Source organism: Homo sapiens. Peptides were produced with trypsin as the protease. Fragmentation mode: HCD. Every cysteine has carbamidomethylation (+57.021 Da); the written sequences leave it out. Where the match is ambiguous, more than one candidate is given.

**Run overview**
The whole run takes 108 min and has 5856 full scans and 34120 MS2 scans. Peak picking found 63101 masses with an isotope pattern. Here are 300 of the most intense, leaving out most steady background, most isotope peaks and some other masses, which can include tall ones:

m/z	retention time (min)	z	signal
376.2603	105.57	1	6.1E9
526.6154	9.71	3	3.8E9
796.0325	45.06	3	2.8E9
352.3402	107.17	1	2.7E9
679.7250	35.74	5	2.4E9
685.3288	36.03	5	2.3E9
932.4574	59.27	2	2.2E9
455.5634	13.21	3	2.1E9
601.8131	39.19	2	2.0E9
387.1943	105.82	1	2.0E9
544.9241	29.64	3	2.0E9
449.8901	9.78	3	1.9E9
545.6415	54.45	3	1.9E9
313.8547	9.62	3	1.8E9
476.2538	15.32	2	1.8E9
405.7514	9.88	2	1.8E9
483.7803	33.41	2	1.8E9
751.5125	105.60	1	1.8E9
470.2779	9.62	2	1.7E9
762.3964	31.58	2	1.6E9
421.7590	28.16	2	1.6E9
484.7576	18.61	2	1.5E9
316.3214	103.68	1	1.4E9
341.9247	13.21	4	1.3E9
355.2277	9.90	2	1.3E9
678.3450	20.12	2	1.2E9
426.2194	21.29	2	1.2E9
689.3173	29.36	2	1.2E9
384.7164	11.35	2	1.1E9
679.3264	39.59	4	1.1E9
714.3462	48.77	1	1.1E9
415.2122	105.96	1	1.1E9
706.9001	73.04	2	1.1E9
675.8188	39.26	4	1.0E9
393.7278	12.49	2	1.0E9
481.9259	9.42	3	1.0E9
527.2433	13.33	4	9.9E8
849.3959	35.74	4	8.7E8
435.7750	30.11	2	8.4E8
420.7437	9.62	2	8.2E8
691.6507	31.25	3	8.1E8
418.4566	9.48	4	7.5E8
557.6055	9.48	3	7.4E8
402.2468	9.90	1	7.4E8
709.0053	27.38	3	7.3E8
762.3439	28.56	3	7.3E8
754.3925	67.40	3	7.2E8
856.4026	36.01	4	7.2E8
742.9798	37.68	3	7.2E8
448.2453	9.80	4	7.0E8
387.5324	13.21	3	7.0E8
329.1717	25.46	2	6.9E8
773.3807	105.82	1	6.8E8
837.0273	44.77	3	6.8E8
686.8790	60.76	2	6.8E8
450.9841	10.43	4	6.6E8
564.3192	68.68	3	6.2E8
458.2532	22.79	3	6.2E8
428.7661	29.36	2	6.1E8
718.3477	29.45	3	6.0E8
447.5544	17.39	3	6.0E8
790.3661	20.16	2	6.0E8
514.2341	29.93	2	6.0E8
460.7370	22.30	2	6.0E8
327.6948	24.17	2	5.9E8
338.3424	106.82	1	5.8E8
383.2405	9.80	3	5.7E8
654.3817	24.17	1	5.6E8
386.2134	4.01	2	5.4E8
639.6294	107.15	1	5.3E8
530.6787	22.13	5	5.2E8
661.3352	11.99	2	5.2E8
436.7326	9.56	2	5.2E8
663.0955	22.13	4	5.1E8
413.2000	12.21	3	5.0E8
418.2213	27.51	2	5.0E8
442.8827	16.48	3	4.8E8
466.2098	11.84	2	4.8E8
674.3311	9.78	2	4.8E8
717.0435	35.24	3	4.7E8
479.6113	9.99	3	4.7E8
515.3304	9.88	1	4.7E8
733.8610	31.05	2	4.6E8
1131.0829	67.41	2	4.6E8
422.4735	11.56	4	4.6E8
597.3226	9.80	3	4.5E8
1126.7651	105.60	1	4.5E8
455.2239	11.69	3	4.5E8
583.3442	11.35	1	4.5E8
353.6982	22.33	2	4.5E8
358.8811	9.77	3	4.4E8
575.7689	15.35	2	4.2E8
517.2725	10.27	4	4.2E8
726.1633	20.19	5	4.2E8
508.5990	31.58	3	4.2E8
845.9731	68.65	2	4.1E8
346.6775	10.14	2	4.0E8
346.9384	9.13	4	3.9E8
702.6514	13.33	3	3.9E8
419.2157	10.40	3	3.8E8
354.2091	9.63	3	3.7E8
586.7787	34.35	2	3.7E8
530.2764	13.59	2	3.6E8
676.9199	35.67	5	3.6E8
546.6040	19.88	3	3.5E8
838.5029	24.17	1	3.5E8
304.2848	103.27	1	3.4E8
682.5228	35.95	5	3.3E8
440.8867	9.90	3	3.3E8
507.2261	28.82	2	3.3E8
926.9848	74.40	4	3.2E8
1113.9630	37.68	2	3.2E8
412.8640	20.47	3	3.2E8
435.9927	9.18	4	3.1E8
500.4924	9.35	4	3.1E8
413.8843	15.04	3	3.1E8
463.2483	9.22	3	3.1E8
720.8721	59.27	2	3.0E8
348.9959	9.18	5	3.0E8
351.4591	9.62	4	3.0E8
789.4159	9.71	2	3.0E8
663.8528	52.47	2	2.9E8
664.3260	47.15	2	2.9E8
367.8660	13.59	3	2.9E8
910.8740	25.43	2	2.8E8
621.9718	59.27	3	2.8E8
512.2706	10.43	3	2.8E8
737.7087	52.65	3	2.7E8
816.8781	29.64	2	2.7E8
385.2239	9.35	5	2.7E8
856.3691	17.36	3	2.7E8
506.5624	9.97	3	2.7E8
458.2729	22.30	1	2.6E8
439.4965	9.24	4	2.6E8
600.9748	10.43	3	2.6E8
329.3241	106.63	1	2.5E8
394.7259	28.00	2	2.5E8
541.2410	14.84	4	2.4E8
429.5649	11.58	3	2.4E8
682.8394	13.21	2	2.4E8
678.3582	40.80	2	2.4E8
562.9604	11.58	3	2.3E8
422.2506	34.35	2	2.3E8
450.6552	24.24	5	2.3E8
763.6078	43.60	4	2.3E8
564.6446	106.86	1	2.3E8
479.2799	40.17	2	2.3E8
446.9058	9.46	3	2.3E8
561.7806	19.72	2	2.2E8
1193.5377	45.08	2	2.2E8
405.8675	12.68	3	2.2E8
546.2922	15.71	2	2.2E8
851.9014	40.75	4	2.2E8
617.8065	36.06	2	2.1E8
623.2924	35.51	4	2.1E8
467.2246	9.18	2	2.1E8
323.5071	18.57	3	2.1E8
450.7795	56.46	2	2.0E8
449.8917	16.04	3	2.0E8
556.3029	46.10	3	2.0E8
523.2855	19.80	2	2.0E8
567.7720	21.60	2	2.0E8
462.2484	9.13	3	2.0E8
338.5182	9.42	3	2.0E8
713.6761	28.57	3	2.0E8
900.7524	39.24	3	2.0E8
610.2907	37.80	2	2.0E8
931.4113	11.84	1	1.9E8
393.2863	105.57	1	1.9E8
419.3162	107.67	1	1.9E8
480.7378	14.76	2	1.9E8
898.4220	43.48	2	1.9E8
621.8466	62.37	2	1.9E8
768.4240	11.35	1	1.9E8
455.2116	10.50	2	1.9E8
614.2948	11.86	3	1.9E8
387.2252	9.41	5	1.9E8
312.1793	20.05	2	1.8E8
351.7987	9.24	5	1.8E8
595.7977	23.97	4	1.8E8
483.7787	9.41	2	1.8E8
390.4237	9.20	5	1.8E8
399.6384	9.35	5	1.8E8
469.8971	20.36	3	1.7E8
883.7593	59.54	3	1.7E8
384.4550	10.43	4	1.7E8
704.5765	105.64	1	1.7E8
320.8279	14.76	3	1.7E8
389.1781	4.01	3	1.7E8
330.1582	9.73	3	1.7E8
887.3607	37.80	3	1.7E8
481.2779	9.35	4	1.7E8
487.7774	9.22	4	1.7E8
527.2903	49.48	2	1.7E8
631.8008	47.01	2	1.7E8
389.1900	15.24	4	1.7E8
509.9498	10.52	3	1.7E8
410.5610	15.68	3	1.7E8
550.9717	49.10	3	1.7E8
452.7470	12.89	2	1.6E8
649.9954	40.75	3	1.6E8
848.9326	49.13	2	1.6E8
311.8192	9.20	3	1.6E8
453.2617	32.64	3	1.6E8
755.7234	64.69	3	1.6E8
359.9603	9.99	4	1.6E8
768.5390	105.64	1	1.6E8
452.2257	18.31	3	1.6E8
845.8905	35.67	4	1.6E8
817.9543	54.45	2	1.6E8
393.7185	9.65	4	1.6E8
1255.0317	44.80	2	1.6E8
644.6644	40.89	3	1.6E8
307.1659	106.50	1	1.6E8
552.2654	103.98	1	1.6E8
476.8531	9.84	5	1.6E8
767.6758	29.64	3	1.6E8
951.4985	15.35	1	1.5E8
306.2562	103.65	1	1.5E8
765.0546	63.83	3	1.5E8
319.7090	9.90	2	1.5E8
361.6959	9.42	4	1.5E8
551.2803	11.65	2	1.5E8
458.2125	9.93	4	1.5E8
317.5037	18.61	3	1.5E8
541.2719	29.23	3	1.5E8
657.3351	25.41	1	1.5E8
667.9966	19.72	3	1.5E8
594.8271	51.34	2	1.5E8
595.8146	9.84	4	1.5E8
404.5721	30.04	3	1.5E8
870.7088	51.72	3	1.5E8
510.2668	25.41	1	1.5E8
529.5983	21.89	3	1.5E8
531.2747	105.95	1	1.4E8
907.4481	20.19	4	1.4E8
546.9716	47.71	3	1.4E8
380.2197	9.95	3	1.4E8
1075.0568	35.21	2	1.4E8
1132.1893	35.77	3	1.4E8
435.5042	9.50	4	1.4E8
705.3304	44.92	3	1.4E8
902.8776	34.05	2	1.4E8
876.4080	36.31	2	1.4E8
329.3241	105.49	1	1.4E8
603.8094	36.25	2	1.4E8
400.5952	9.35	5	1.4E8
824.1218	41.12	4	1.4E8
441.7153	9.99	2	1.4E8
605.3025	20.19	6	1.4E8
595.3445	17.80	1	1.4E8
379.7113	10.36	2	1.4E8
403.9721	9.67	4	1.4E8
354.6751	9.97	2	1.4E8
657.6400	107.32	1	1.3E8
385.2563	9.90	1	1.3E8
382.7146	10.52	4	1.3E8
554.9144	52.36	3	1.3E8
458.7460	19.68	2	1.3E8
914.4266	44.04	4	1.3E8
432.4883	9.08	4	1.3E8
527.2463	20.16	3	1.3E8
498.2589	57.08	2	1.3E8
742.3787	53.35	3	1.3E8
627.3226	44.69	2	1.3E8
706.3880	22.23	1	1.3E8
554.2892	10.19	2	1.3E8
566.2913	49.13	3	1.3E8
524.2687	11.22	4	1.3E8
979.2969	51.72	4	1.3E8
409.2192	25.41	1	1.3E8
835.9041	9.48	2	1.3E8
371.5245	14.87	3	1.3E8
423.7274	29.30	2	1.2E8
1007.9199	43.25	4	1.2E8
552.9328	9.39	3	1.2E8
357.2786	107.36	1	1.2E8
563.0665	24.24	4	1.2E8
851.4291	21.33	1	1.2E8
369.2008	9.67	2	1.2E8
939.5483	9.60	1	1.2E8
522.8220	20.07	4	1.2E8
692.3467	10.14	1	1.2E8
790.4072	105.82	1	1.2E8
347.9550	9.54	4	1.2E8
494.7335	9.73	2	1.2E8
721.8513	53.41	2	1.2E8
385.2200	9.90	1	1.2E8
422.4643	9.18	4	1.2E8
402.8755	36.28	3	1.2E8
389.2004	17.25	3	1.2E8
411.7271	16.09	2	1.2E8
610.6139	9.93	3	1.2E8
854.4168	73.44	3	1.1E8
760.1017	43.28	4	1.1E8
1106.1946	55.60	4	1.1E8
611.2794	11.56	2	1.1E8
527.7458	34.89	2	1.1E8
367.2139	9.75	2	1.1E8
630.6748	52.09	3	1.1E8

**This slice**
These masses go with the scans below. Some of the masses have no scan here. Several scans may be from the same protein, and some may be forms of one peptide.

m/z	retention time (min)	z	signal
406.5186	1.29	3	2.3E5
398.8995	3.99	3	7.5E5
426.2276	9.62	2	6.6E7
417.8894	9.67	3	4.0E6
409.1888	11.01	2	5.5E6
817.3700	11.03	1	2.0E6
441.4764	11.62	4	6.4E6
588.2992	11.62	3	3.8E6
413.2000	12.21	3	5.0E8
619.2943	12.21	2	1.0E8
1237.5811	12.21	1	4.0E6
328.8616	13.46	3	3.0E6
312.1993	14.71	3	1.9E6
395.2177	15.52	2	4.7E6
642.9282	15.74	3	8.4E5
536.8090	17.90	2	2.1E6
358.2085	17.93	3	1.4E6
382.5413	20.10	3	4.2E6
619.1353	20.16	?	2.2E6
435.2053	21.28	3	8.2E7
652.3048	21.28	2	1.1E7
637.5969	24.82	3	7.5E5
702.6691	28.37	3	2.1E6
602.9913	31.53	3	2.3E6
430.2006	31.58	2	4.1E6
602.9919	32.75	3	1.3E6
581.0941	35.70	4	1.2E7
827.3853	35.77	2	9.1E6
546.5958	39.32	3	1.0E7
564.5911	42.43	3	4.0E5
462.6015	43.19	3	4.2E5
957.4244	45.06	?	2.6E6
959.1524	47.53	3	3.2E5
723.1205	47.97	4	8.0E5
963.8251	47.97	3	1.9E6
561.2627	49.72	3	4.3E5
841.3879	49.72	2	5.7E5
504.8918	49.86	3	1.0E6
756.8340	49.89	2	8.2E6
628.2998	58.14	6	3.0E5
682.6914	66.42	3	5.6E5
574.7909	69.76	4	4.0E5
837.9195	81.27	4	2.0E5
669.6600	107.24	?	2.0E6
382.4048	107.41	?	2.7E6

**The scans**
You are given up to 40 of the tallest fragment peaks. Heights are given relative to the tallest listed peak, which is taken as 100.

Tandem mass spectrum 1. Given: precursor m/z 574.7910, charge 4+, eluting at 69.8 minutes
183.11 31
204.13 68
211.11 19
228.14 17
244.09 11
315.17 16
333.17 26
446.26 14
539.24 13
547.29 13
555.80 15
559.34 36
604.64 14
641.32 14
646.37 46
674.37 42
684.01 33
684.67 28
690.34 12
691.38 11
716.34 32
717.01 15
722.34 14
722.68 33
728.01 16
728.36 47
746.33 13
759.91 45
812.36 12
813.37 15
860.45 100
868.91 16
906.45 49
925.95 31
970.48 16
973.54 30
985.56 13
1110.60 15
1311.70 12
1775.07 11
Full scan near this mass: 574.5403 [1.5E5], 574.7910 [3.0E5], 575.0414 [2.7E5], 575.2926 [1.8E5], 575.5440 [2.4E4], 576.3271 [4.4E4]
Peptide call: no confident match

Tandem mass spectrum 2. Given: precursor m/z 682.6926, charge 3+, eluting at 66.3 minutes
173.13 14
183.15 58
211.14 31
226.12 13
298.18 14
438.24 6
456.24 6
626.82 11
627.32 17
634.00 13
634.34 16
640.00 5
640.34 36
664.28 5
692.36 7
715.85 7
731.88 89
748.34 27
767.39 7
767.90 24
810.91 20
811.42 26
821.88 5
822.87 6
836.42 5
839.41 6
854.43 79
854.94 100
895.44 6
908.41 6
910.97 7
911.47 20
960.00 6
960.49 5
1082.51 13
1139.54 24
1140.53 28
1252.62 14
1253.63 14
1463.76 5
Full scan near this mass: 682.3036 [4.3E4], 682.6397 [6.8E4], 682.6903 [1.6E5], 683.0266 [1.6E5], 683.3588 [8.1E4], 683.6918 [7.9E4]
Peptide call: GAPLSSAPILGGWFGR(me)GCTK
Reliability: high, 98%
Protein: NAD-dependent protein deacetylase sirtuin-7 (SIRT7, Q9NRC8)
Identified fragments:
226.12	b3
298.18	int(PLS)
456.24	int(PLSSA)
626.82	y11^2+
627.32	y11^2+ isotope
640.00	y18^3+
692.36	y6
731.88	y13^2+
767.39	y14^2+
810.91	y15^2+
811.42	b17-NH3^2+
839.41	y7
854.43	y16^2+
854.94	y16^2+ isotope
910.97	y17^2+
1082.51	y9
1139.54	y10
1140.53	y10 isotope
1252.62	y11

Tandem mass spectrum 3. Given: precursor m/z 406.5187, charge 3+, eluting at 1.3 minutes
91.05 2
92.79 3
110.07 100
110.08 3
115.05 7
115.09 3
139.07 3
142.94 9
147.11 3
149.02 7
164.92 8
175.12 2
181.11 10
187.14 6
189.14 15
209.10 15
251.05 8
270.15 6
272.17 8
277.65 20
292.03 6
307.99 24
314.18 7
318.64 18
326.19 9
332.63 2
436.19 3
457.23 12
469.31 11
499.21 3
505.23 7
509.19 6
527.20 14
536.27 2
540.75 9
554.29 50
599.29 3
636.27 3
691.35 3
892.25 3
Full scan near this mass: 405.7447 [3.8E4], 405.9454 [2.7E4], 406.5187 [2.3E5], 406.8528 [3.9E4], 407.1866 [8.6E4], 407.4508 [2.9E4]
Peptide call: HAASCHPMHR(me)
Reliability: high, 99%
Protein: DNA topoisomerase 3-beta-1 (TOP3B, O95985)
Identified fragments:
110.07	Imm-H
181.11	a2
189.14	y1
209.10	b2
277.65	y4^2+
326.19	y2
332.63	b6^2+
457.23	y3
499.21	a5
505.23	y8^2+
509.19	b5-H2O
527.20	b5
540.75	y9^2+
554.29	y4
691.35	y5

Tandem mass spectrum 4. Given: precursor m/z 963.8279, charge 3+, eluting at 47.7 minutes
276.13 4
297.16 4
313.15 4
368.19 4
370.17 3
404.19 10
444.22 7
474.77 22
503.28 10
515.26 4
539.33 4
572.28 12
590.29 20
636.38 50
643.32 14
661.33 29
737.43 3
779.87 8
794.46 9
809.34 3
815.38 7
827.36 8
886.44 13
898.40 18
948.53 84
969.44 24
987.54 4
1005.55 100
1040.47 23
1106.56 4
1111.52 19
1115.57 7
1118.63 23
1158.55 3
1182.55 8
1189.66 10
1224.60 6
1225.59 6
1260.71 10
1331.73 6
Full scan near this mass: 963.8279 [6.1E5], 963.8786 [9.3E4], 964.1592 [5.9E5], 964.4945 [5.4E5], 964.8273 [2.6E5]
Peptide call: AGFQSVAPSGGAGASGGAGAAAALGPGGTPGPPVR(me)
Reliability: fairly high, 90%
Protein: SWI/SNF-related matrix-associated actin-dependent regulator of chromatin subfamily D member 1 (SMARCD1, Q96GM5)
Identified fragments:
276.13	b3
313.15	int(APSG)
370.17	int(PSGGA)
404.19	b4
474.77	y10^2+
503.28	y11^2+
539.33	y5
572.28	b6-H2O
590.29	b6
636.38	y6
643.32	b7-H2O
661.33	b7
737.43	y7
794.46	y8
948.53	y10
987.54	y11-H2O
1005.55	y11
1106.56	y28-NH3^2+
1118.63	y12
1158.55	b14
1189.66	y13
1260.71	y14
1331.73	y15

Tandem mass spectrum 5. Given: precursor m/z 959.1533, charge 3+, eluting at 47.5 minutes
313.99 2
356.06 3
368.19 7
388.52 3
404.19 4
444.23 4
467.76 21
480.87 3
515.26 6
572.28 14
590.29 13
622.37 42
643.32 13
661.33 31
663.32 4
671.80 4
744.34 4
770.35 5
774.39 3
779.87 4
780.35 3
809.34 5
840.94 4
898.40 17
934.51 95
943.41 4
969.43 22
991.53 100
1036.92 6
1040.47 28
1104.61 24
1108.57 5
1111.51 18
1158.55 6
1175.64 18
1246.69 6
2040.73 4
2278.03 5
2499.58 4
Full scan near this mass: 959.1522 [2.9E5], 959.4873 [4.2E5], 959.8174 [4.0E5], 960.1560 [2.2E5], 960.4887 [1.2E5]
Relative to scan 4, this peptide measures about 14.02 Da lighter. Recurring here: scan 4's b4, b6, b7 and b14. Moved by the same mass, divided by the ion's charge: scan 4's y6 to 622.37, y10 to 934.51, y10^2+ to 467.76, y11 to 991.53, y12 to 1104.61.
Peptide call: AGFQSVAPSGGAGASGGAGAAAALGPGGTPGPPVR
Reliability: fairly high, 90%
Protein: SWI/SNF-related matrix-associated actin-dependent regulator of chromatin subfamily D member 1 (SMARCD1, Q96GM5)
Identified fragments:
404.19	b4
467.76	y10^2+
572.28	b6-H2O
590.29	b6
622.37	y6
643.32	b7-H2O
661.33	b7
934.51	y10
991.53	y11
1104.61	y12
1158.55	b14
1175.64	y13
1246.69	y14

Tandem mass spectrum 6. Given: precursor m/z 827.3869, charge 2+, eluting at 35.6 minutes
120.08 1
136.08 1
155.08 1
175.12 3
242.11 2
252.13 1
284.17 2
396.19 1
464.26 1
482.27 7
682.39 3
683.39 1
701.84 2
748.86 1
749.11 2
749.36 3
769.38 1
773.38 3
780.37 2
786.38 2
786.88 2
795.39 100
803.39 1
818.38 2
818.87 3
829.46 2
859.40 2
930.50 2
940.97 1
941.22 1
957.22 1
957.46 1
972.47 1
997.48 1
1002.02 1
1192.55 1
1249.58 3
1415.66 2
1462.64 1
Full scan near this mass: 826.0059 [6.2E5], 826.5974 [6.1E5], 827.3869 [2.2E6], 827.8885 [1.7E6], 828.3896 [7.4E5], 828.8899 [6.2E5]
Peptide call: SM(ox)R(me)GGYIGSTYFER
Reliability: fairly high, 90%
Protein: NEDD8-conjugating enzyme Ubc12 (UBE2M, P61081)
Identified fragments:
120.08	Imm-F
136.08	Imm-Y
175.12	y1
701.84	y12-NH3^2+
795.39	b7
818.38	precursor-H2O^2+
818.87	precursor-NH3^2+
859.40	y7
972.47	y8
1192.55	y10
1249.58	y11
1415.66	b13-CH4SO
1462.64	b13-NH3

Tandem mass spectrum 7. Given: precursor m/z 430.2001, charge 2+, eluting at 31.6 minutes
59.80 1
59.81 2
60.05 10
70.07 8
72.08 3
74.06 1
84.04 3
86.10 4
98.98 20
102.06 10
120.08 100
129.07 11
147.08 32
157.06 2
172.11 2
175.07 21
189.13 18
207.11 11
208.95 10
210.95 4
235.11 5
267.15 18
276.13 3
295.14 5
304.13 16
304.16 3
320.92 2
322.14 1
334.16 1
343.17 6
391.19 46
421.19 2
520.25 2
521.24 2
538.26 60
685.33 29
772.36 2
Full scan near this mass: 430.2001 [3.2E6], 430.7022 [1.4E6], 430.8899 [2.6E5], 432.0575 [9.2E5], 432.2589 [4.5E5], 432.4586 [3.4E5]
Peptide call: SSFFSDR(me)
Reliability: high, 99%
Protein: ATP-dependent RNA helicase DDX3X (DDX3X, O00571)
Identified fragments:
60.05	a1
120.08	Imm-F
147.08	a2
157.06	b2-H2O
172.11	y1-NH3
175.07	b2
189.13	y1
207.11	int(SF-CO)
235.11	int(SF)
267.15	int(FF-CO)
295.14	int(FF)
304.13	b3-H2O
304.16	y2
322.14	b3
334.16	y5-H2O^2+
343.17	y5^2+
391.19	y3
421.19	precursor-H2O^2+
520.25	y4-H2O
521.24	y4-NH3
538.26	y4
685.33	y5
772.36	y6

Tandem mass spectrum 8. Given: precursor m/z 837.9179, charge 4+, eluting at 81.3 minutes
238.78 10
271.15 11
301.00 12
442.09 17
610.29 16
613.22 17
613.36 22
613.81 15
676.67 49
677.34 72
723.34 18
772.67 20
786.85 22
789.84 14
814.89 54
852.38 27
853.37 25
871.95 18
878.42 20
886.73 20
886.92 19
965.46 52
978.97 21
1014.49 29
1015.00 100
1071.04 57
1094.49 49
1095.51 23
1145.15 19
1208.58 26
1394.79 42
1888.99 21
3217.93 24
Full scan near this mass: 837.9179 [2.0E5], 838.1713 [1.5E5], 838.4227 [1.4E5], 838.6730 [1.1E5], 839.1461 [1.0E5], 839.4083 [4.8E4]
Peptide call: no confident match

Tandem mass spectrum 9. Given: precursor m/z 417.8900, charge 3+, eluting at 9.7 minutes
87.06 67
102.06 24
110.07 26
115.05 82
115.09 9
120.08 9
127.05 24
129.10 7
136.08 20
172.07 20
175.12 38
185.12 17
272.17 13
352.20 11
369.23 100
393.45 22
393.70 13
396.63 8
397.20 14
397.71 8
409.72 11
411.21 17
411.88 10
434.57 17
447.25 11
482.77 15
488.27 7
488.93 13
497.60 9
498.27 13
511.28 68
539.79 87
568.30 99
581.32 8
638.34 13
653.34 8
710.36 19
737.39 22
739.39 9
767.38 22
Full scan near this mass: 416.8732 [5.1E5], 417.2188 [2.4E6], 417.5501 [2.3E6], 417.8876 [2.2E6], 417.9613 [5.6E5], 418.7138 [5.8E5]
Peptide call: GGGGGARPAAEPPR via the M+2 peak
Reliability: fairly high, 90%
Protein: DENN domain-containing protein 11 (DENND11, A4D1U4)
Identified fragments:
87.06	a2
102.06	Imm-E
115.05	b2
172.07	b3
175.12	y1
185.12	y3^2+
272.17	y2
352.20	y3-NH3
369.23	y3
411.21	precursor-H2O^3+
447.25	y8^2+
482.77	y9^2+
498.27	y4
511.28	y10^2+
539.79	y11^2+
568.30	y12^2+
737.39	y7

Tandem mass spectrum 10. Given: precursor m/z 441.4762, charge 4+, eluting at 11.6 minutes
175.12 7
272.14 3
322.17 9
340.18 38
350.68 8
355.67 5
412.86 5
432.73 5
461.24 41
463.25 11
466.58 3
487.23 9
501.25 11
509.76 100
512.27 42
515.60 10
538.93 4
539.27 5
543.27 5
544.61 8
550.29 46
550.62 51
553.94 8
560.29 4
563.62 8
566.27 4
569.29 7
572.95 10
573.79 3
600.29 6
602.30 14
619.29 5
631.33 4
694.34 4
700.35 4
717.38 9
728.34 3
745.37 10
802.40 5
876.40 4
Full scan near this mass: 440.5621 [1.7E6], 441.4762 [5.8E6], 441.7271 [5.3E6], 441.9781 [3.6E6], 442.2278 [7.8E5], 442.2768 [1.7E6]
Peptide call: GGNFR(me2)GGAPGNR(me2)GGYNR
Reliability: fairly high, 85%
Protein: Heterogeneous nuclear ribonucleoprotein U (HNRNPU, Q00839)
Identified fragments:
175.12	y1
272.14	y2-NH3
340.18	y9^3+
432.73	y7^2+
461.24	y8^2+
463.25	y13^3+
501.25	y9-NH3^2+
509.76	y9^2+
512.27	y14^3+
543.27	b5-NH3
550.29	y15^3+
550.62	y15^3+ isotope
560.29	b5
566.27	y5
569.29	y16^3+
573.79	y11^2+
600.29	b6-NH3
602.30	y12^2+
717.38	a8
728.34	b8-NH3
745.37	b8

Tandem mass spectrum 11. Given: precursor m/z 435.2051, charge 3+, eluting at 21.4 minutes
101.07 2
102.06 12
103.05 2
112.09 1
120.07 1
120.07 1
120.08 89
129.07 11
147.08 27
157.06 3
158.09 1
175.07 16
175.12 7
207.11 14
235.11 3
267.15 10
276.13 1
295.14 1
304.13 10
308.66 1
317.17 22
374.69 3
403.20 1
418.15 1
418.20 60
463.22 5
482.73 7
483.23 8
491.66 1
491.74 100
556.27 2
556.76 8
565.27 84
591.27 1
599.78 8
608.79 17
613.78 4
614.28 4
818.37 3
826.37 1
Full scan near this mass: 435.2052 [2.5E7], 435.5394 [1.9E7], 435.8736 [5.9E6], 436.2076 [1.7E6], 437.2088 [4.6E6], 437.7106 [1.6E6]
Peptide call: SSFFSDR(me)GSGSR
Reliability: high, 99%
Protein: ATP-dependent RNA helicase DDX3X (DDX3X, O00571)
Identified fragments:
112.09	Imm-R-NH3
120.08	Imm-F
147.08	a2
157.06	b2-H2O
158.09	y1-NH3
175.07	b2
175.12	y1
207.11	int(SF-CO)
235.11	int(SF)
267.15	int(FF-CO)
295.14	int(FF)
304.13	b3-H2O
308.66	y6-NH3^2+
317.17	y6^2+
374.69	y7^2+
418.20	y8^2+
463.22	y5
482.73	y9-H2O^2+
483.23	y9-NH3^2+
491.74	y9^2+
556.27	y10-H2O^2+
556.76	y10-NH3^2+
565.27	y10^2+
599.78	y11-H2O^2+
608.79	y11^2+
818.37	y8-NH3

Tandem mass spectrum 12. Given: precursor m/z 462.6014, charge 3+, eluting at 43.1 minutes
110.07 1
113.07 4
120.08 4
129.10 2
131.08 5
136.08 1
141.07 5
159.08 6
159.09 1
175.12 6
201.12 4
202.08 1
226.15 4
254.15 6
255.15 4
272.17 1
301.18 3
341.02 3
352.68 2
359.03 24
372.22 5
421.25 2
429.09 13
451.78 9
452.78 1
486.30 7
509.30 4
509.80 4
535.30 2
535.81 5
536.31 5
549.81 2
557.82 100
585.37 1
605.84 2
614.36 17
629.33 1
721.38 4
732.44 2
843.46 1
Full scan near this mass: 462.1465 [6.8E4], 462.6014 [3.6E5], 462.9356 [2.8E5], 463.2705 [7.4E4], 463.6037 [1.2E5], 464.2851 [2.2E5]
Peptide call: GTLPDR(me)FVITPR
Reliability: high, 99%
Protein: Nuclear envelope pore membrane protein POM 121C (POM121C, A8CG34)
Identified fragments:
120.08	Imm-F
131.08	a2
141.07	b2-H2O
159.08	b2
175.12	y1
254.15	b3-H2O
255.15	y2-NH3
272.17	y2
372.22	y9^3+
451.78	y7^2+
486.30	y4
509.30	y8^2+
509.80	y8^2+ isotope
557.82	b10^2+
585.37	y5
605.84	y10-NH3^2+
614.36	y10^2+
732.44	y6

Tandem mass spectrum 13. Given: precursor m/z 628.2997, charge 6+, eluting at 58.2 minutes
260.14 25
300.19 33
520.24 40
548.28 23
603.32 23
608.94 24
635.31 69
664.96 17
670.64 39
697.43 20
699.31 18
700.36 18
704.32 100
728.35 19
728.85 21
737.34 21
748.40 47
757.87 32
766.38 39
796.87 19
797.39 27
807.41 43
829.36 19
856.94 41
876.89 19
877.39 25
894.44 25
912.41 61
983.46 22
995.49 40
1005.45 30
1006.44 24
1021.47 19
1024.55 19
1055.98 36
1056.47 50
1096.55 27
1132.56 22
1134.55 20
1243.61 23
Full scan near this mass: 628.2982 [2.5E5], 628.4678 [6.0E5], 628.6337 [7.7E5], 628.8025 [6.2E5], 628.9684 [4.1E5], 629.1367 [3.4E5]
Peptide call: SLVLQRPQTWADCVTWACHHWHTQYSNNIR
Reliability: fairly high, 90%
Protein: Ubiquitin-like modifier-activating enzyme 1 (UBA1, P22314)
Identified fragments:
300.19	b3
603.32	y5
670.64	y15^3+
697.43	b6
699.31	int(PQTWAD)
704.32	y16^3+
728.35	y11^2+
728.85	y11^2+ isotope
737.34	y17^3+
766.38	y6
796.87	y12^2+
876.89	y13^2+
894.44	y7
912.41	y14^2+
995.49	y8
1005.45	y15^2+
1055.98	y16^2+
1056.47	y16^2+ isotope
1132.56	y9

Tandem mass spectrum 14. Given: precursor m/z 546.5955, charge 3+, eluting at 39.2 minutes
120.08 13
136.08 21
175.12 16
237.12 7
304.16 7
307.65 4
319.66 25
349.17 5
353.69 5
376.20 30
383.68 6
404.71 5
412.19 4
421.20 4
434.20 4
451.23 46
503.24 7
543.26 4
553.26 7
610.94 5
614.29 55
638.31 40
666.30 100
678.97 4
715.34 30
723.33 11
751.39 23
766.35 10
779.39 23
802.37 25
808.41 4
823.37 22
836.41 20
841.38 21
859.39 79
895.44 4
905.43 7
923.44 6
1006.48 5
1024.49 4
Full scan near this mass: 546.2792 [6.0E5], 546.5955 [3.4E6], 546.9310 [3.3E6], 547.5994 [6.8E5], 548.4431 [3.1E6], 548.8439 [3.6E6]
Compared with scan 6, this peptide measures about 15.99 Da lighter. Recurring here: scan 6's y1 and y7. Moved by the same mass: scan 6's b7 to 779.39.
Peptide call: SMR(me)GGYIGSTYFER
Reliability: high, 99%
Protein: NEDD8-conjugating enzyme Ubc12 (UBE2M, P61081)
Identified fragments:
120.08	Imm-F
136.08	Imm-Y
175.12	y1
304.16	y2
307.65	y4^2+
349.17	y5-H2O^2+
412.19	int(TYF)
421.20	y7-H2O^2+
434.20	y3-NH3
451.23	y3
503.24	b5
614.29	y4
638.31	a6
666.30	b6
715.34	y5
723.33	b13-H2O^2+
751.39	a7
779.39	b7
802.37	y6
808.41	a8
836.41	b8
841.38	y7-H2O
859.39	y7
895.44	a9
905.43	b9-H2O
923.44	b9
1006.48	b10-H2O
1024.49	b10

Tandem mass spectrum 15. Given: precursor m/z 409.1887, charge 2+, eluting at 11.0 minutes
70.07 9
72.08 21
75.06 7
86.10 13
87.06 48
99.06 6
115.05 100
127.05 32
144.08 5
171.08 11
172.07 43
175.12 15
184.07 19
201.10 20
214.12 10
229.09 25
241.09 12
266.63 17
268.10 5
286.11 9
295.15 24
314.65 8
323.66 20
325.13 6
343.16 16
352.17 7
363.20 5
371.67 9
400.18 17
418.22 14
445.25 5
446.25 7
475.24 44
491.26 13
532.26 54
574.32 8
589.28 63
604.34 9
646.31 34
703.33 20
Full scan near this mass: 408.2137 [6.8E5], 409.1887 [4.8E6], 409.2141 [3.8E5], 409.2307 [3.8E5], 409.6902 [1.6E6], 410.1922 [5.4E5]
Peptide call: GGGGGGGGWR
Reliability: high, 99%
Protein: Transformer-2 protein homolog beta (TRA2B, P62995)
Identified fragments:
87.06	a2
115.05	b2
144.08	a3
172.07	b3
175.12	y1
201.10	a4
229.09	b4
266.63	y5^2+
268.10	b5-H2O
286.11	b5
295.15	y6^2+
323.66	y7^2+
325.13	b6-H2O
352.17	y8^2+
400.18	precursor-H2O^2+
418.22	y3
475.24	y4
532.26	y5
589.28	y6
646.31	y7
703.33	y8

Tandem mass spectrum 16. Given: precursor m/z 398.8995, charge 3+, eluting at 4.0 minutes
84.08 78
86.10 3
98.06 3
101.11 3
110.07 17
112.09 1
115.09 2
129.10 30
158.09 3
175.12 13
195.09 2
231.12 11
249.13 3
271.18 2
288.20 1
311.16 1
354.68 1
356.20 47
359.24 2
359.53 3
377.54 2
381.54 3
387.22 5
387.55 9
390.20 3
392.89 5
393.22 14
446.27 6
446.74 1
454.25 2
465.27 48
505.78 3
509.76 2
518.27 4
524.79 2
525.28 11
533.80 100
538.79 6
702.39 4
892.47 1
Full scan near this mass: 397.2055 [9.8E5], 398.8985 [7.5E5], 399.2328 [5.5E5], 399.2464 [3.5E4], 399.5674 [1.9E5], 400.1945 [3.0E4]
Peptide call: KHGR(me2)GGQSALR
Reliability: fairly high, 85%
Protein: Eukaryotic peptide chain release factor subunit 1 (ETF1, P62495)
Identified fragments:
84.08	Imm-K-NH3
86.10	Imm-L/I
101.11	a1
110.07	Imm-H
112.09	Imm-R-NH3
158.09	y1-NH3
175.12	y1
195.09	int(HG)
249.13	b2-NH3
271.18	y2-NH3
288.20	y2
356.20	y10^3+
359.24	y3
392.89	precursor-H2O^3+
393.22	precursor-NH3^3+
446.27	y4
454.25	b9^2+
465.27	y9^2+
524.79	y10-H2O^2+
525.28	y10-NH3^2+
533.80	y10^2+

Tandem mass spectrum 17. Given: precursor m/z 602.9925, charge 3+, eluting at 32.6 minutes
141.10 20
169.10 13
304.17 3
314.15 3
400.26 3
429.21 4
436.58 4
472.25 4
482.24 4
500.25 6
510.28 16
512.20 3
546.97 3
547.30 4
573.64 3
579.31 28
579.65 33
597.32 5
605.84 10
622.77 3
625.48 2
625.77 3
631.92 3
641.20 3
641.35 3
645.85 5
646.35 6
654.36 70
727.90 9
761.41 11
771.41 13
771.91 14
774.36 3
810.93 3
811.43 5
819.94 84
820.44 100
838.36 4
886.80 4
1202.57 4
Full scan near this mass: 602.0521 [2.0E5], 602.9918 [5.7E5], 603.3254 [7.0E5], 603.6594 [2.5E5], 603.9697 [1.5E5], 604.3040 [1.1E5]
Peptide call: APPSFPPPAASR(me)GGLGGTR
Reliability: medium, 80%
Other candidates: APPSFPPPAASRGGLGGTR(me) (very low, 10%)
Same sequence; the site is what is uncertain.
Protein: Isoform 2 of Antigen peptide transporter 1 (TAP1, Q03518-2)
Identified fragments for the leading candidate:
141.10	a2
169.10	b2
429.21	int(PPSF)
472.25	a5
482.24	b5-H2O
500.25	b5
546.97	y17^3+
547.30	y17^3+ isotope
579.31	y18^3+
579.65	y18^3+ isotope
597.32	precursor-NH3^3+
605.84	y13^2+
645.85	y14-NH3^2+
654.36	y14^2+
727.90	y15^2+
771.41	y16^2+
771.91	y16^2+ isotope
810.93	y17-H2O^2+
811.43	y17-H2O^2+ isotope
819.94	y17^2+
820.44	y17^2+ isotope

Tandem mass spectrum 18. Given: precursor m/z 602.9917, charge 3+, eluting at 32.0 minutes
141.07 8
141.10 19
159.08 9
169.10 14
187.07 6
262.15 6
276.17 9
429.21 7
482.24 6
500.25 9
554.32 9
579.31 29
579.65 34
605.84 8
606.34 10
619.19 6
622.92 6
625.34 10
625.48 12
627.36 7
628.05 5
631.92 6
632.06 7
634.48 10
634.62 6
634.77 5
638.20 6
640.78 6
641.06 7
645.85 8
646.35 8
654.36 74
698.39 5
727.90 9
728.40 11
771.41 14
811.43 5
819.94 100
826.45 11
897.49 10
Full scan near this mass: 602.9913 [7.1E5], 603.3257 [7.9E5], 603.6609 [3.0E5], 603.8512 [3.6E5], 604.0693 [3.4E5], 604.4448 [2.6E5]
Peptide call: APPSFPPPAASR(me)GGLGGTR
Reliability: fairly high, 85%
Protein: Isoform 2 of Antigen peptide transporter 1 (TAP1, Q03518-2)
Identified fragments:
141.07	int(AS-H2O)
141.10	a2
159.08	int(AS)
169.10	b2
276.17	y2
429.21	int(PPSF)
482.24	b5-H2O
500.25	b5
579.31	y18^3+
579.65	y18^3+ isotope
605.84	y13^2+
606.34	y13^2+ isotope
645.85	y14-NH3^2+
646.35	y14-NH3^2+ isotope
654.36	y14^2+
727.90	y15^2+
728.40	y15^2+ isotope
771.41	y16^2+
811.43	y17-NH3^2+
819.94	y17^2+

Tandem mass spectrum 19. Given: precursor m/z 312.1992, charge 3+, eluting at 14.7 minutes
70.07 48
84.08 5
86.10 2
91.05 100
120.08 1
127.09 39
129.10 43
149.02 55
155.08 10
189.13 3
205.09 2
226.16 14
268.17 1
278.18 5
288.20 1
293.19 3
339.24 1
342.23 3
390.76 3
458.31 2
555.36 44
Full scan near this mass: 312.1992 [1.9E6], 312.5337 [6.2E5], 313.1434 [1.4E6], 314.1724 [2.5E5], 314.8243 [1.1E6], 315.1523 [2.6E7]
Peptide call: GPPKPGLVR(me)
Reliability: high, 99%
Protein: Transcriptional repressor p66-beta (GATAD2B, Q8WXI9)
Identified fragments:
70.07	Imm-P
84.08	Imm-K-NH3
86.10	Imm-L/I
127.09	a2
155.08	b2
189.13	y1
226.16	int(PK)
268.17	int(PGL)
278.18	y5^2+
288.20	y2
293.19	y8^3+
342.23	y6^2+
390.76	y7^2+
458.31	y4
555.36	y5

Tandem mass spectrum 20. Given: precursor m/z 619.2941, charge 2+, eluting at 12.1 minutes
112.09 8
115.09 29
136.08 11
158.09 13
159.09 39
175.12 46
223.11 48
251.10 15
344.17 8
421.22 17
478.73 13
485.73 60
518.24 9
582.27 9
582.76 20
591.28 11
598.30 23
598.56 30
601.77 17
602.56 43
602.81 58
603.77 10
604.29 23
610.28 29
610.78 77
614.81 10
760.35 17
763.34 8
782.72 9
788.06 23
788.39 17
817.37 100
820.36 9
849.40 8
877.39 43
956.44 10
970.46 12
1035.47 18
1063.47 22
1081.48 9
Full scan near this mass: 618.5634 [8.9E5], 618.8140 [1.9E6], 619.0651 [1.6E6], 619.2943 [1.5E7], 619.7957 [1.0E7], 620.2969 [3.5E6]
Peptide call: SYR(me)GGGGGGGGWR
Reliability: high, 99%
Protein: Transformer-2 protein homolog beta (TRA2B, P62995)
Identified fragments:
112.09	Imm-R-NH3
136.08	Imm-Y
158.09	y1-NH3
159.09	Imm-W
175.12	y1
223.11	a2
251.10	b2
344.17	y2-NH3
421.22	b3
485.73	y11-NH3^2+
518.24	b5-NH3
610.28	precursor-H2O^2+
610.78	precursor-NH3^2+
760.35	y9
763.34	b9
817.37	y10
820.36	b10
849.40	a11
877.39	b11
970.46	y11-NH3
1035.47	a12
1063.47	b12

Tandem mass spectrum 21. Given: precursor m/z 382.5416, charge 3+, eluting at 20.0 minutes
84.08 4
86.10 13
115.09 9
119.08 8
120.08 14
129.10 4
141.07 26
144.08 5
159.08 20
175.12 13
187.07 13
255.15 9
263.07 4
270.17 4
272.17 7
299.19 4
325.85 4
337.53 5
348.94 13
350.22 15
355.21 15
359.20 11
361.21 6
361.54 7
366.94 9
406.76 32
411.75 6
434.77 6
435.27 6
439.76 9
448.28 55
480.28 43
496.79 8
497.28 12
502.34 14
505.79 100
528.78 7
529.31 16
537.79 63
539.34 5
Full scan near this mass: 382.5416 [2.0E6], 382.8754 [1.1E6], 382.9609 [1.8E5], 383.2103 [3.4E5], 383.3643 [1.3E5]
Peptide call: ADM(ox)LR(me)GLSPR
Reliability: high, 99%
Protein: Nuclear receptor corepressor 2 (NCOR2, Q9Y618)
Identified fragments:
86.10	Imm-L/I
159.08	a2
175.12	y1
187.07	b2
255.15	y2-NH3
263.07	int(DM(ox))
272.17	y2
350.22	y6^2+
359.20	y3
361.21	precursor-CH4SO^3+
361.54	precursor-CH4SO^3+ isotope
406.76	y7^2+
448.28	y8-CH4SO^2+
480.28	y8^2+
505.79	y9-CH4SO^2+
528.78	y9-H2O^2+
529.31	y5
537.79	y9^2+

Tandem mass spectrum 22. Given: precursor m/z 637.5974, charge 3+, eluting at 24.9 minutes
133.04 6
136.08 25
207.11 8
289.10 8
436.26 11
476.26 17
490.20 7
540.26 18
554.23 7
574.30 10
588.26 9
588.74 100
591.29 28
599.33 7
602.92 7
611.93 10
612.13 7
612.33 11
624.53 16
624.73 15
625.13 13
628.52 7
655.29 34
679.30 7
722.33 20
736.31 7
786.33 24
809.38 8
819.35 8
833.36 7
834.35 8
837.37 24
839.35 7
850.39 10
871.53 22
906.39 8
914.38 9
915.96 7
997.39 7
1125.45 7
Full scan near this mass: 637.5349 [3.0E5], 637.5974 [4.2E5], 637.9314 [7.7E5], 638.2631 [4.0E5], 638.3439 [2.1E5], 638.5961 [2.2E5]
Peptide call: YACR(me)GGGTCQMDAFM(ox)R
Reliability: fairly high, 90%
Protein: Oxysterols receptor LXR-beta (NR1H2, P55055)
Identified fragments:
133.04	Imm-C(cam)
136.08	Imm-Y
207.11	a2
476.26	y4-CH4SO
490.20	b9-H2O^2+
540.26	y4
554.23	b10-H2O^2+
591.29	y5-CH4SO
655.29	y5
679.30	b6
722.33	y6-CH4SO
736.31	b7
786.33	y6
809.38	a8
819.35	b8-H2O
837.37	b8
850.39	y7-CH4SO
914.38	y7
997.39	b9
1125.45	b10

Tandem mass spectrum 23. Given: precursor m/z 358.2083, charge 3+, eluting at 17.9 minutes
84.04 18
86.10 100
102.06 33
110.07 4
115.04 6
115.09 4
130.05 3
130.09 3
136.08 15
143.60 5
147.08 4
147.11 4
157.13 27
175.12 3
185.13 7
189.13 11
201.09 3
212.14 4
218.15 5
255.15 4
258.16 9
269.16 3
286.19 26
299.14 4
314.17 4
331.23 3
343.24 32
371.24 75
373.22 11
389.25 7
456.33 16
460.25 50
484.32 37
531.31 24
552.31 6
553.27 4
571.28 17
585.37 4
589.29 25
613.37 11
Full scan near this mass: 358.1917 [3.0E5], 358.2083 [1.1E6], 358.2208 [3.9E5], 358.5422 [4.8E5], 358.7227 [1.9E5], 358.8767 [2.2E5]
Peptide call: R(me)SILESSPR(me)
Reliability: fairly high, 90%
Protein: Transcriptional activator Myb (MYB, P10242)
Identified fragments:
84.04	Imm-E-H2O
86.10	Imm-L/I
102.06	Imm-E
143.60	y2^2+
189.13	y1
258.16	b2
269.16	y2-NH3
286.19	y2
343.24	a3
371.24	b3
373.22	y3
456.33	a4
460.25	y4
484.32	b4
571.28	y5-H2O
585.37	a5
589.29	y5
613.37	b5

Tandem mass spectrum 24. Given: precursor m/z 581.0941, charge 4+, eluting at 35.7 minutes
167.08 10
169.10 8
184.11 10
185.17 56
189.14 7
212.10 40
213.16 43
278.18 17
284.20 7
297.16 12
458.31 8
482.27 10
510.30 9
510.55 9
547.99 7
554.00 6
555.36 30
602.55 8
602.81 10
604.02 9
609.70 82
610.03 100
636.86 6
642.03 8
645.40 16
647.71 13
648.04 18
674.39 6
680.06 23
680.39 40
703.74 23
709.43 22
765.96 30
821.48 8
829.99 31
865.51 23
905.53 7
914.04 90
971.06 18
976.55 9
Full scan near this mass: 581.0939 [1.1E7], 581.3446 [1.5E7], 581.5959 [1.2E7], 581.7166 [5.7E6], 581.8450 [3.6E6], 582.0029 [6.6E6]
Relative to scan 19, this peptide measures about 1386.77 Da heavier. Shared peaks include scan 19's y1, y4, y5 and y5^2+.
Peptide call: VIAPNPAQLQGQR(me)GPPKPGLVR(me)
Reliability: medium, 80%
Protein: Transcriptional repressor p66-beta (GATAD2B, Q8WXI9), if the peptide is right
Identified fragments:
169.10	int(AP)
184.11	int(PN-CO)
185.17	a2
189.14	y1
212.10	int(PN)
213.16	b2
278.18	y5^2+
284.20	b3
297.16	int(PAQ)
458.31	y4
510.30	y19^4+
510.55	y19^4+ isotope
555.36	y5
609.70	y17^3+
610.03	y17^3+ isotope
645.40	y12^2+
647.71	y18^3+
648.04	y18^3+ isotope
680.06	y19^3+
680.39	y19^3+ isotope
703.74	y20^3+
765.96	y14^2+
821.48	y15-NH3^2+
829.99	y15^2+
865.51	y16^2+
905.53	y17-NH3^2+
914.04	y17^2+
971.06	y18^2+

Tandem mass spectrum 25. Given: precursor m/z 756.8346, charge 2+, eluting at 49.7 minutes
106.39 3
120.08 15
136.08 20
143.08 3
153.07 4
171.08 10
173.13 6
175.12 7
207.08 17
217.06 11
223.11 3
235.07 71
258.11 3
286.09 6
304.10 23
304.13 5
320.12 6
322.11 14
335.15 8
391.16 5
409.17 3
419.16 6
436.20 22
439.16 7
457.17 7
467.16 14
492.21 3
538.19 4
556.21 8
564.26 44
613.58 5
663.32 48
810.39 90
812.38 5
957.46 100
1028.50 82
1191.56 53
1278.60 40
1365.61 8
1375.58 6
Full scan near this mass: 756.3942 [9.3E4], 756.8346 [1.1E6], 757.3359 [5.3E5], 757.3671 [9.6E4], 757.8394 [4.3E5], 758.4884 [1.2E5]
Peptide call: M(ox)SSYAFFVQTCR
Reliability: high, 99%
Protein: High mobility group protein B1 (HMGB1, P09429) (or a close relative)
Identified fragments:
120.08	Imm-F
136.08	Imm-Y
171.08	b2-CH4SO
175.12	y1
207.08	a2
217.06	b2-H2O
235.07	b2
258.11	b3-CH4SO
304.10	b3-H2O
322.11	b3
335.15	y2
409.17	int(SSYA)
436.20	y3
467.16	b4-H2O
492.21	b5-CH4SO
556.21	b5
564.26	y4
663.32	y5
810.39	y6
957.46	y7
1028.50	y8
1191.56	y9
1278.60	y10

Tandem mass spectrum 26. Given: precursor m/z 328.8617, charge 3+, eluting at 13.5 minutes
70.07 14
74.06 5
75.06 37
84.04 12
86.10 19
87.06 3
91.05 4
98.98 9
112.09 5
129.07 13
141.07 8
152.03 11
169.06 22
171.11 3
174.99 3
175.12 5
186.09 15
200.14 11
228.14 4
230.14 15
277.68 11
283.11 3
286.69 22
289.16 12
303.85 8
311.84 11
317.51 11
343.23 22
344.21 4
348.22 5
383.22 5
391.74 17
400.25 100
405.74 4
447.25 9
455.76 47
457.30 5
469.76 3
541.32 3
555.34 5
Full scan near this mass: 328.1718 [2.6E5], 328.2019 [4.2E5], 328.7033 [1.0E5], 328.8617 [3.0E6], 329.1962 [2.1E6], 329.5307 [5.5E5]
Peptide call: GQNLLR(me)GGR
Reliability: high, 99%
Protein: Chromatin target of PRMT1 protein (CHTOP, Q9Y3Y2)
Identified fragments:
84.04	Imm-Q-NH3
86.10	Imm-L/I
87.06	Imm-N
112.09	Imm-R-NH3
169.06	b2-NH3
175.12	y1
186.09	b2
200.14	int(NL-CO)
228.14	int(NL)
230.14	y4^2+
283.11	b3-NH3
286.69	y5^2+
289.16	y3
343.23	y6^2+
391.74	y7-NH3^2+
400.25	y7^2+
405.74	b8^2+
455.76	y8-NH3^2+
555.34	y5-NH3

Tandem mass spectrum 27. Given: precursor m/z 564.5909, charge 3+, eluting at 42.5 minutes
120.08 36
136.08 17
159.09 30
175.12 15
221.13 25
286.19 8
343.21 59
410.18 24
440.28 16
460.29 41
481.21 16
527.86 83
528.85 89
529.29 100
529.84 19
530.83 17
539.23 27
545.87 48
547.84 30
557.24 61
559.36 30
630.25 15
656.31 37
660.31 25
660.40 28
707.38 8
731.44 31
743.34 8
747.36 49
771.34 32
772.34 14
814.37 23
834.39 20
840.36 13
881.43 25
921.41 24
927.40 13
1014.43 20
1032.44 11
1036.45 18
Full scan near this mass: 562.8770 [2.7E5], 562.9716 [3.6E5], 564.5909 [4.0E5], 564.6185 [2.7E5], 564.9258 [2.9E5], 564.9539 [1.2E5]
Peptide call: HGQSFVDSSSMWGPR(me)
Reliability: high, 99%
Protein: Chromodomain-helicase-DNA-binding protein 7 (CHD7, Q9P2D1)
Identified fragments:
120.08	Imm-F
159.09	Imm-W
286.19	y2
343.21	y3
410.18	b4
529.29	y4
539.23	b5-H2O
557.24	b5
656.31	b6
747.36	y6
771.34	b7
834.39	y7
840.36	b8-H2O
921.41	y8
927.40	b9-H2O
1014.43	b10-H2O
1032.44	b10
1036.45	y9
Probable second peptide in the scan: FSHEEIAM(ox)ATVTALR, charge 3, m/z 564.62; its peaks: y1 175.12, y4 460.29, y5 559.36, b5 630.25, y6 660.40, y7 731.44, b6 743.34, b7 814.37

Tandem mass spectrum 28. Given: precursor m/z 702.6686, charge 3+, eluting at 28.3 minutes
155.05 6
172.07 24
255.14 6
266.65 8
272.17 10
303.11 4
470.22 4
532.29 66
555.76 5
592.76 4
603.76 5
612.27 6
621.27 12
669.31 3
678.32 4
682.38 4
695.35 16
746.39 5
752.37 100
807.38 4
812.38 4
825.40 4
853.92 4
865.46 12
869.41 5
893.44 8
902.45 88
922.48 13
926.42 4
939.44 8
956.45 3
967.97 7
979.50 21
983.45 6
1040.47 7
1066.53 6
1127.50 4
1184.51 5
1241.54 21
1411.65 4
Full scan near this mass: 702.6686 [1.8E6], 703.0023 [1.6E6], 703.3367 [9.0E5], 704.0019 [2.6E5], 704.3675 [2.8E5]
Peptide call: GNMPQR(me)GGGGGGSGGIGYPYPR
Reliability: high, 99%
Protein: Heterogeneous nuclear ribonucleoprotein U (HNRNPU, Q00839)
Identified fragments:
155.05	b2-NH3
172.07	b2
255.14	y2-NH3
266.65	y4^2+
272.17	y2
303.11	b3
532.29	y4
592.76	b14^2+
612.27	b15-H2O^2+
621.27	b15^2+
669.31	b16-NH3^2+
678.32	y5-NH3
695.35	y5
752.37	y6
812.38	b8
853.92	y18^2+
865.46	y7
869.41	b9
893.44	y19-H2O^2+
902.45	y19^2+
922.48	y8
926.42	b10
967.97	y20^2+
979.50	y9
983.45	b11
1040.47	b12
1066.53	y10
1127.50	b13
1241.54	b15
1411.65	b17

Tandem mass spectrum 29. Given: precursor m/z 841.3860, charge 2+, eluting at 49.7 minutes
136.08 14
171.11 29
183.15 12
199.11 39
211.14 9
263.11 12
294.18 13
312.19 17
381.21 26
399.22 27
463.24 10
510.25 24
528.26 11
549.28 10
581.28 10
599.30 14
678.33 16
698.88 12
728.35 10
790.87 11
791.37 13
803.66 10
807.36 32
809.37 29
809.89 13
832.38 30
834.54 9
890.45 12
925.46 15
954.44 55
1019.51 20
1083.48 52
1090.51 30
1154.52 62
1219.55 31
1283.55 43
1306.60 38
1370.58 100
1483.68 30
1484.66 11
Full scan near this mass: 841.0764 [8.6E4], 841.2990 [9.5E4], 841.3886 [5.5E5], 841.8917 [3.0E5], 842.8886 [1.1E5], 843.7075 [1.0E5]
Peptide call: TPLSEAEFEEIM(ox)NR
Reliability: fairly high, 90%
Protein: Isoform 2 of Cleavage and polyadenylation specificity factor subunit 6 (CPSF6, Q16630-2) (or a close relative)
Identified fragments:
171.11	a2
183.15	int(PL-CO)
199.11	b2
211.14	int(PL)
294.18	b3-H2O
312.19	b3
381.21	b4-H2O
399.22	b4
510.25	b5-H2O
549.28	y4
581.28	b6-H2O
599.30	b6
678.33	y5
728.35	b7
790.87	y13^2+
791.37	y13^2+ isotope
807.36	y6
832.38	precursor-H2O^2+
954.44	y7
1083.48	y8
1154.52	y9
1219.55	y10-CH4SO
1283.55	y10
1370.58	y11
1483.68	y12

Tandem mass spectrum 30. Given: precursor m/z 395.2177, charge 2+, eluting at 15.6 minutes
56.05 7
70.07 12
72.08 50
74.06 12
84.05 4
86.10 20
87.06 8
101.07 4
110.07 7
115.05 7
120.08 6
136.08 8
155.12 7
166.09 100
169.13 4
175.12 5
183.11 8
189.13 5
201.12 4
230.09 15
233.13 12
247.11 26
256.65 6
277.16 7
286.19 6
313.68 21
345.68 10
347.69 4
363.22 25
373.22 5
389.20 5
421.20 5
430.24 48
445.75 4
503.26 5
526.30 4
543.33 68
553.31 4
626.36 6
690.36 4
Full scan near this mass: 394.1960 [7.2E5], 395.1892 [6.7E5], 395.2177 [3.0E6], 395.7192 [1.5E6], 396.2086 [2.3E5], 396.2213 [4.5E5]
Peptide call: VM(ox)IGSPR(me)
Reliability: high, 99%
Protein: Zinc finger and BTB domain-containing protein 5 (ZBTB5, O15062)
Identified fragments:
70.07	Imm-P
72.08	Imm-V
86.10	Imm-L/I
183.11	b2-CH4SO
189.13	y1
247.11	b2
286.19	y2
313.68	y6-CH4SO^2+
345.68	y6^2+
363.22	precursor-CH4SO^2+
373.22	y3
430.24	y4
526.30	y5-NH3
543.33	y5
626.36	y6-CH4SO
690.36	y6

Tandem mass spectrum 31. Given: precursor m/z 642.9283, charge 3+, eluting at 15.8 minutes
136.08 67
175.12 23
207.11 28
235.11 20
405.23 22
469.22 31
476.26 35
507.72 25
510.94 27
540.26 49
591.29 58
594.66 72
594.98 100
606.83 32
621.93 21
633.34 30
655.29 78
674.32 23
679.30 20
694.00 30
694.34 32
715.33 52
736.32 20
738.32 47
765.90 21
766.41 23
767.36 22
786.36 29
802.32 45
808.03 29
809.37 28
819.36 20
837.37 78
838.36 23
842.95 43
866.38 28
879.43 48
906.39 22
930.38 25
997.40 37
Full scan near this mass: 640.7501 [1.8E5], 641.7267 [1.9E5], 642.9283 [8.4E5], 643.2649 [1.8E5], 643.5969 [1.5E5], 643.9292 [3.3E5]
Against scan 22, this peptide measures about 15.99 Da heavier. Recurring here: that scan's b6, b7, b8, b9, y4 and y5. Moved by the same mass: scan 22's y6 to 802.32, y7 to 930.38.
Peptide call: YACR(me)GGGTCQM(ox)DAFM(ox)R
Reliability: high, 99%
Protein: Oxysterols receptor LXR-beta (NR1H2, P55055)
Identified fragments:
136.08	Imm-Y
175.12	y1
207.11	a2
235.11	b2
405.23	y3-CH4SO
469.22	y3
476.26	y4-CH4SO
540.26	y4
591.29	y5-CH4SO
655.29	y5
679.30	b6
736.32	b7
738.32	y6-CH4SO
802.32	y6
809.37	a8
819.36	b8-H2O
837.37	b8
866.38	y7-CH4SO
930.38	y7
997.40	b9

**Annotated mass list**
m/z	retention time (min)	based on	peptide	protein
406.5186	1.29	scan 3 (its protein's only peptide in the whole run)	HAASCHPMHR(me)	TOP3B (rests on one peptide)
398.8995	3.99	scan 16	KHGR(me2)GGQSALR	ETF1
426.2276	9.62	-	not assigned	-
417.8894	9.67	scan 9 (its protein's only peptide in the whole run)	GGGGGARPAAEPPR via the M+2 peak	DENND11 (rests on one peptide)
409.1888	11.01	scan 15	GGGGGGGGWR	TRA2B
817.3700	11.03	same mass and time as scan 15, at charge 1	GGGGGGGGWR	TRA2B
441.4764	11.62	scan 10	GGNFR(me2)GGAPGNR(me2)GGYNR	HNRNPU
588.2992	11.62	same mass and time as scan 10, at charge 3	GGNFR(me2)GGAPGNR(me2)GGYNR	HNRNPU
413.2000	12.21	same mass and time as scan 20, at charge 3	SYR(me)GGGGGGGGWR	TRA2B
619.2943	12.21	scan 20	SYR(me)GGGGGGGGWR	TRA2B
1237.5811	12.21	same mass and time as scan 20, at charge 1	SYR(me)GGGGGGGGWR	TRA2B
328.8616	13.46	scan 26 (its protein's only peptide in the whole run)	GQNLLR(me)GGR	CHTOP (rests on one peptide)
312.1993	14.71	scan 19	GPPKPGLVR(me)	GATAD2B
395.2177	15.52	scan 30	VM(ox)IGSPR(me)	ZBTB5
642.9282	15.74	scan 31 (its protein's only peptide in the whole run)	YACR(me)GGGTCQM(ox)DAFM(ox)R	NR1H2 (rests on one peptide)
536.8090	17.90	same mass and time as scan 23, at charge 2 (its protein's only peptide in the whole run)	R(me)SILESSPR(me)	MYB (rests on one peptide)
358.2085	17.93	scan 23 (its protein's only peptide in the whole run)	R(me)SILESSPR(me)	MYB (rests on one peptide)
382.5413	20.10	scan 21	ADM(ox)LR(me)GLSPR	NCOR2
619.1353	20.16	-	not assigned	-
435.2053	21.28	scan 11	SSFFSDR(me)GSGSR	DDX3X
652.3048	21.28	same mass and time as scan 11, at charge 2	SSFFSDR(me)GSGSR	DDX3X
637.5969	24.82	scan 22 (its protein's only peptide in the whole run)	YACR(me)GGGTCQMDAFM(ox)R	NR1H2 (rests on one peptide)
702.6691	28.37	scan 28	GNMPQR(me)GGGGGGSGGIGYPYPR	HNRNPU
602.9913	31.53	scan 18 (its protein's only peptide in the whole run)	APPSFPPPAASR(me)GGLGGTR	TAP1 (rests on one peptide)
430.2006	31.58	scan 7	SSFFSDR(me)	DDX3X
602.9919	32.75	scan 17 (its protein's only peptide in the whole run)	APPSFPPPAASR(me)GGLGGTR (site uncertain)	TAP1 (rests on one peptide)
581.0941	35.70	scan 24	VIAPNPAQLQGQR(me)GPPKPGLVR(me) (uncertain)	GATAD2B, if the peptide is right
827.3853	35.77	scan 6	SM(ox)R(me)GGYIGSTYFER	UBE2M
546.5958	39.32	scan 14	SMR(me)GGYIGSTYFER	UBE2M
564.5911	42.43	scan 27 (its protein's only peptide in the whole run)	HGQSFVDSSSMWGPR(me)	CHD7 (rests on one peptide)
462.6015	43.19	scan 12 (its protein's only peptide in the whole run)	GTLPDR(me)FVITPR	POM121C (rests on one peptide)
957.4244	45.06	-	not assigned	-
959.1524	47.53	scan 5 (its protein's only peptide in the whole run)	AGFQSVAPSGGAGASGGAGAAAALGPGGTPGPPVR	SMARCD1 (rests on one peptide)
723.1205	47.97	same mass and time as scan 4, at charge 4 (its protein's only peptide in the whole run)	AGFQSVAPSGGAGASGGAGAAAALGPGGTPGPPVR(me)	SMARCD1 (rests on one peptide)
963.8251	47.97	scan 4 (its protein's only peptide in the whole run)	AGFQSVAPSGGAGASGGAGAAAALGPGGTPGPPVR(me)	SMARCD1 (rests on one peptide)
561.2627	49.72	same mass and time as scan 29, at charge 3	TPLSEAEFEEIM(ox)NR	CPSF6 (or a close relative)
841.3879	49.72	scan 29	TPLSEAEFEEIM(ox)NR	CPSF6 (or a close relative)
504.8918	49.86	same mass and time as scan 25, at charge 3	M(ox)SSYAFFVQTCR	HMGB1 (or a close relative)
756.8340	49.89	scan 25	M(ox)SSYAFFVQTCR	HMGB1 (or a close relative)
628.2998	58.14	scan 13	SLVLQRPQTWADCVTWACHHWHTQYSNNIR	UBA1
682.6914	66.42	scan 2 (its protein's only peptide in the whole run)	GAPLSSAPILGGWFGR(me)GCTK	SIRT7 (rests on one peptide)
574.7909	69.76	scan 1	not assigned	-
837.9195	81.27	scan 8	not assigned	-
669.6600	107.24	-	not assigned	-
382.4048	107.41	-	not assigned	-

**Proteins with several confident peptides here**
- Scans 7 and 11: 2 peptides of ATP-dependent RNA helicase DDX3X (DDX3X, O00571). These scans cover residues 82-93 of its 662 residues.
- Scans 10 and 28: 2 peptides of Heterogeneous nuclear ribonucleoprotein U (HNRNPU, Q00839). These scans cover residues 716-732 and 734-755 of its 825 residues.
- Scans 15 and 20: 2 peptides of Transformer-2 protein homolog beta (TRA2B, P62995). These scans cover residues 239-251 of its 288 residues.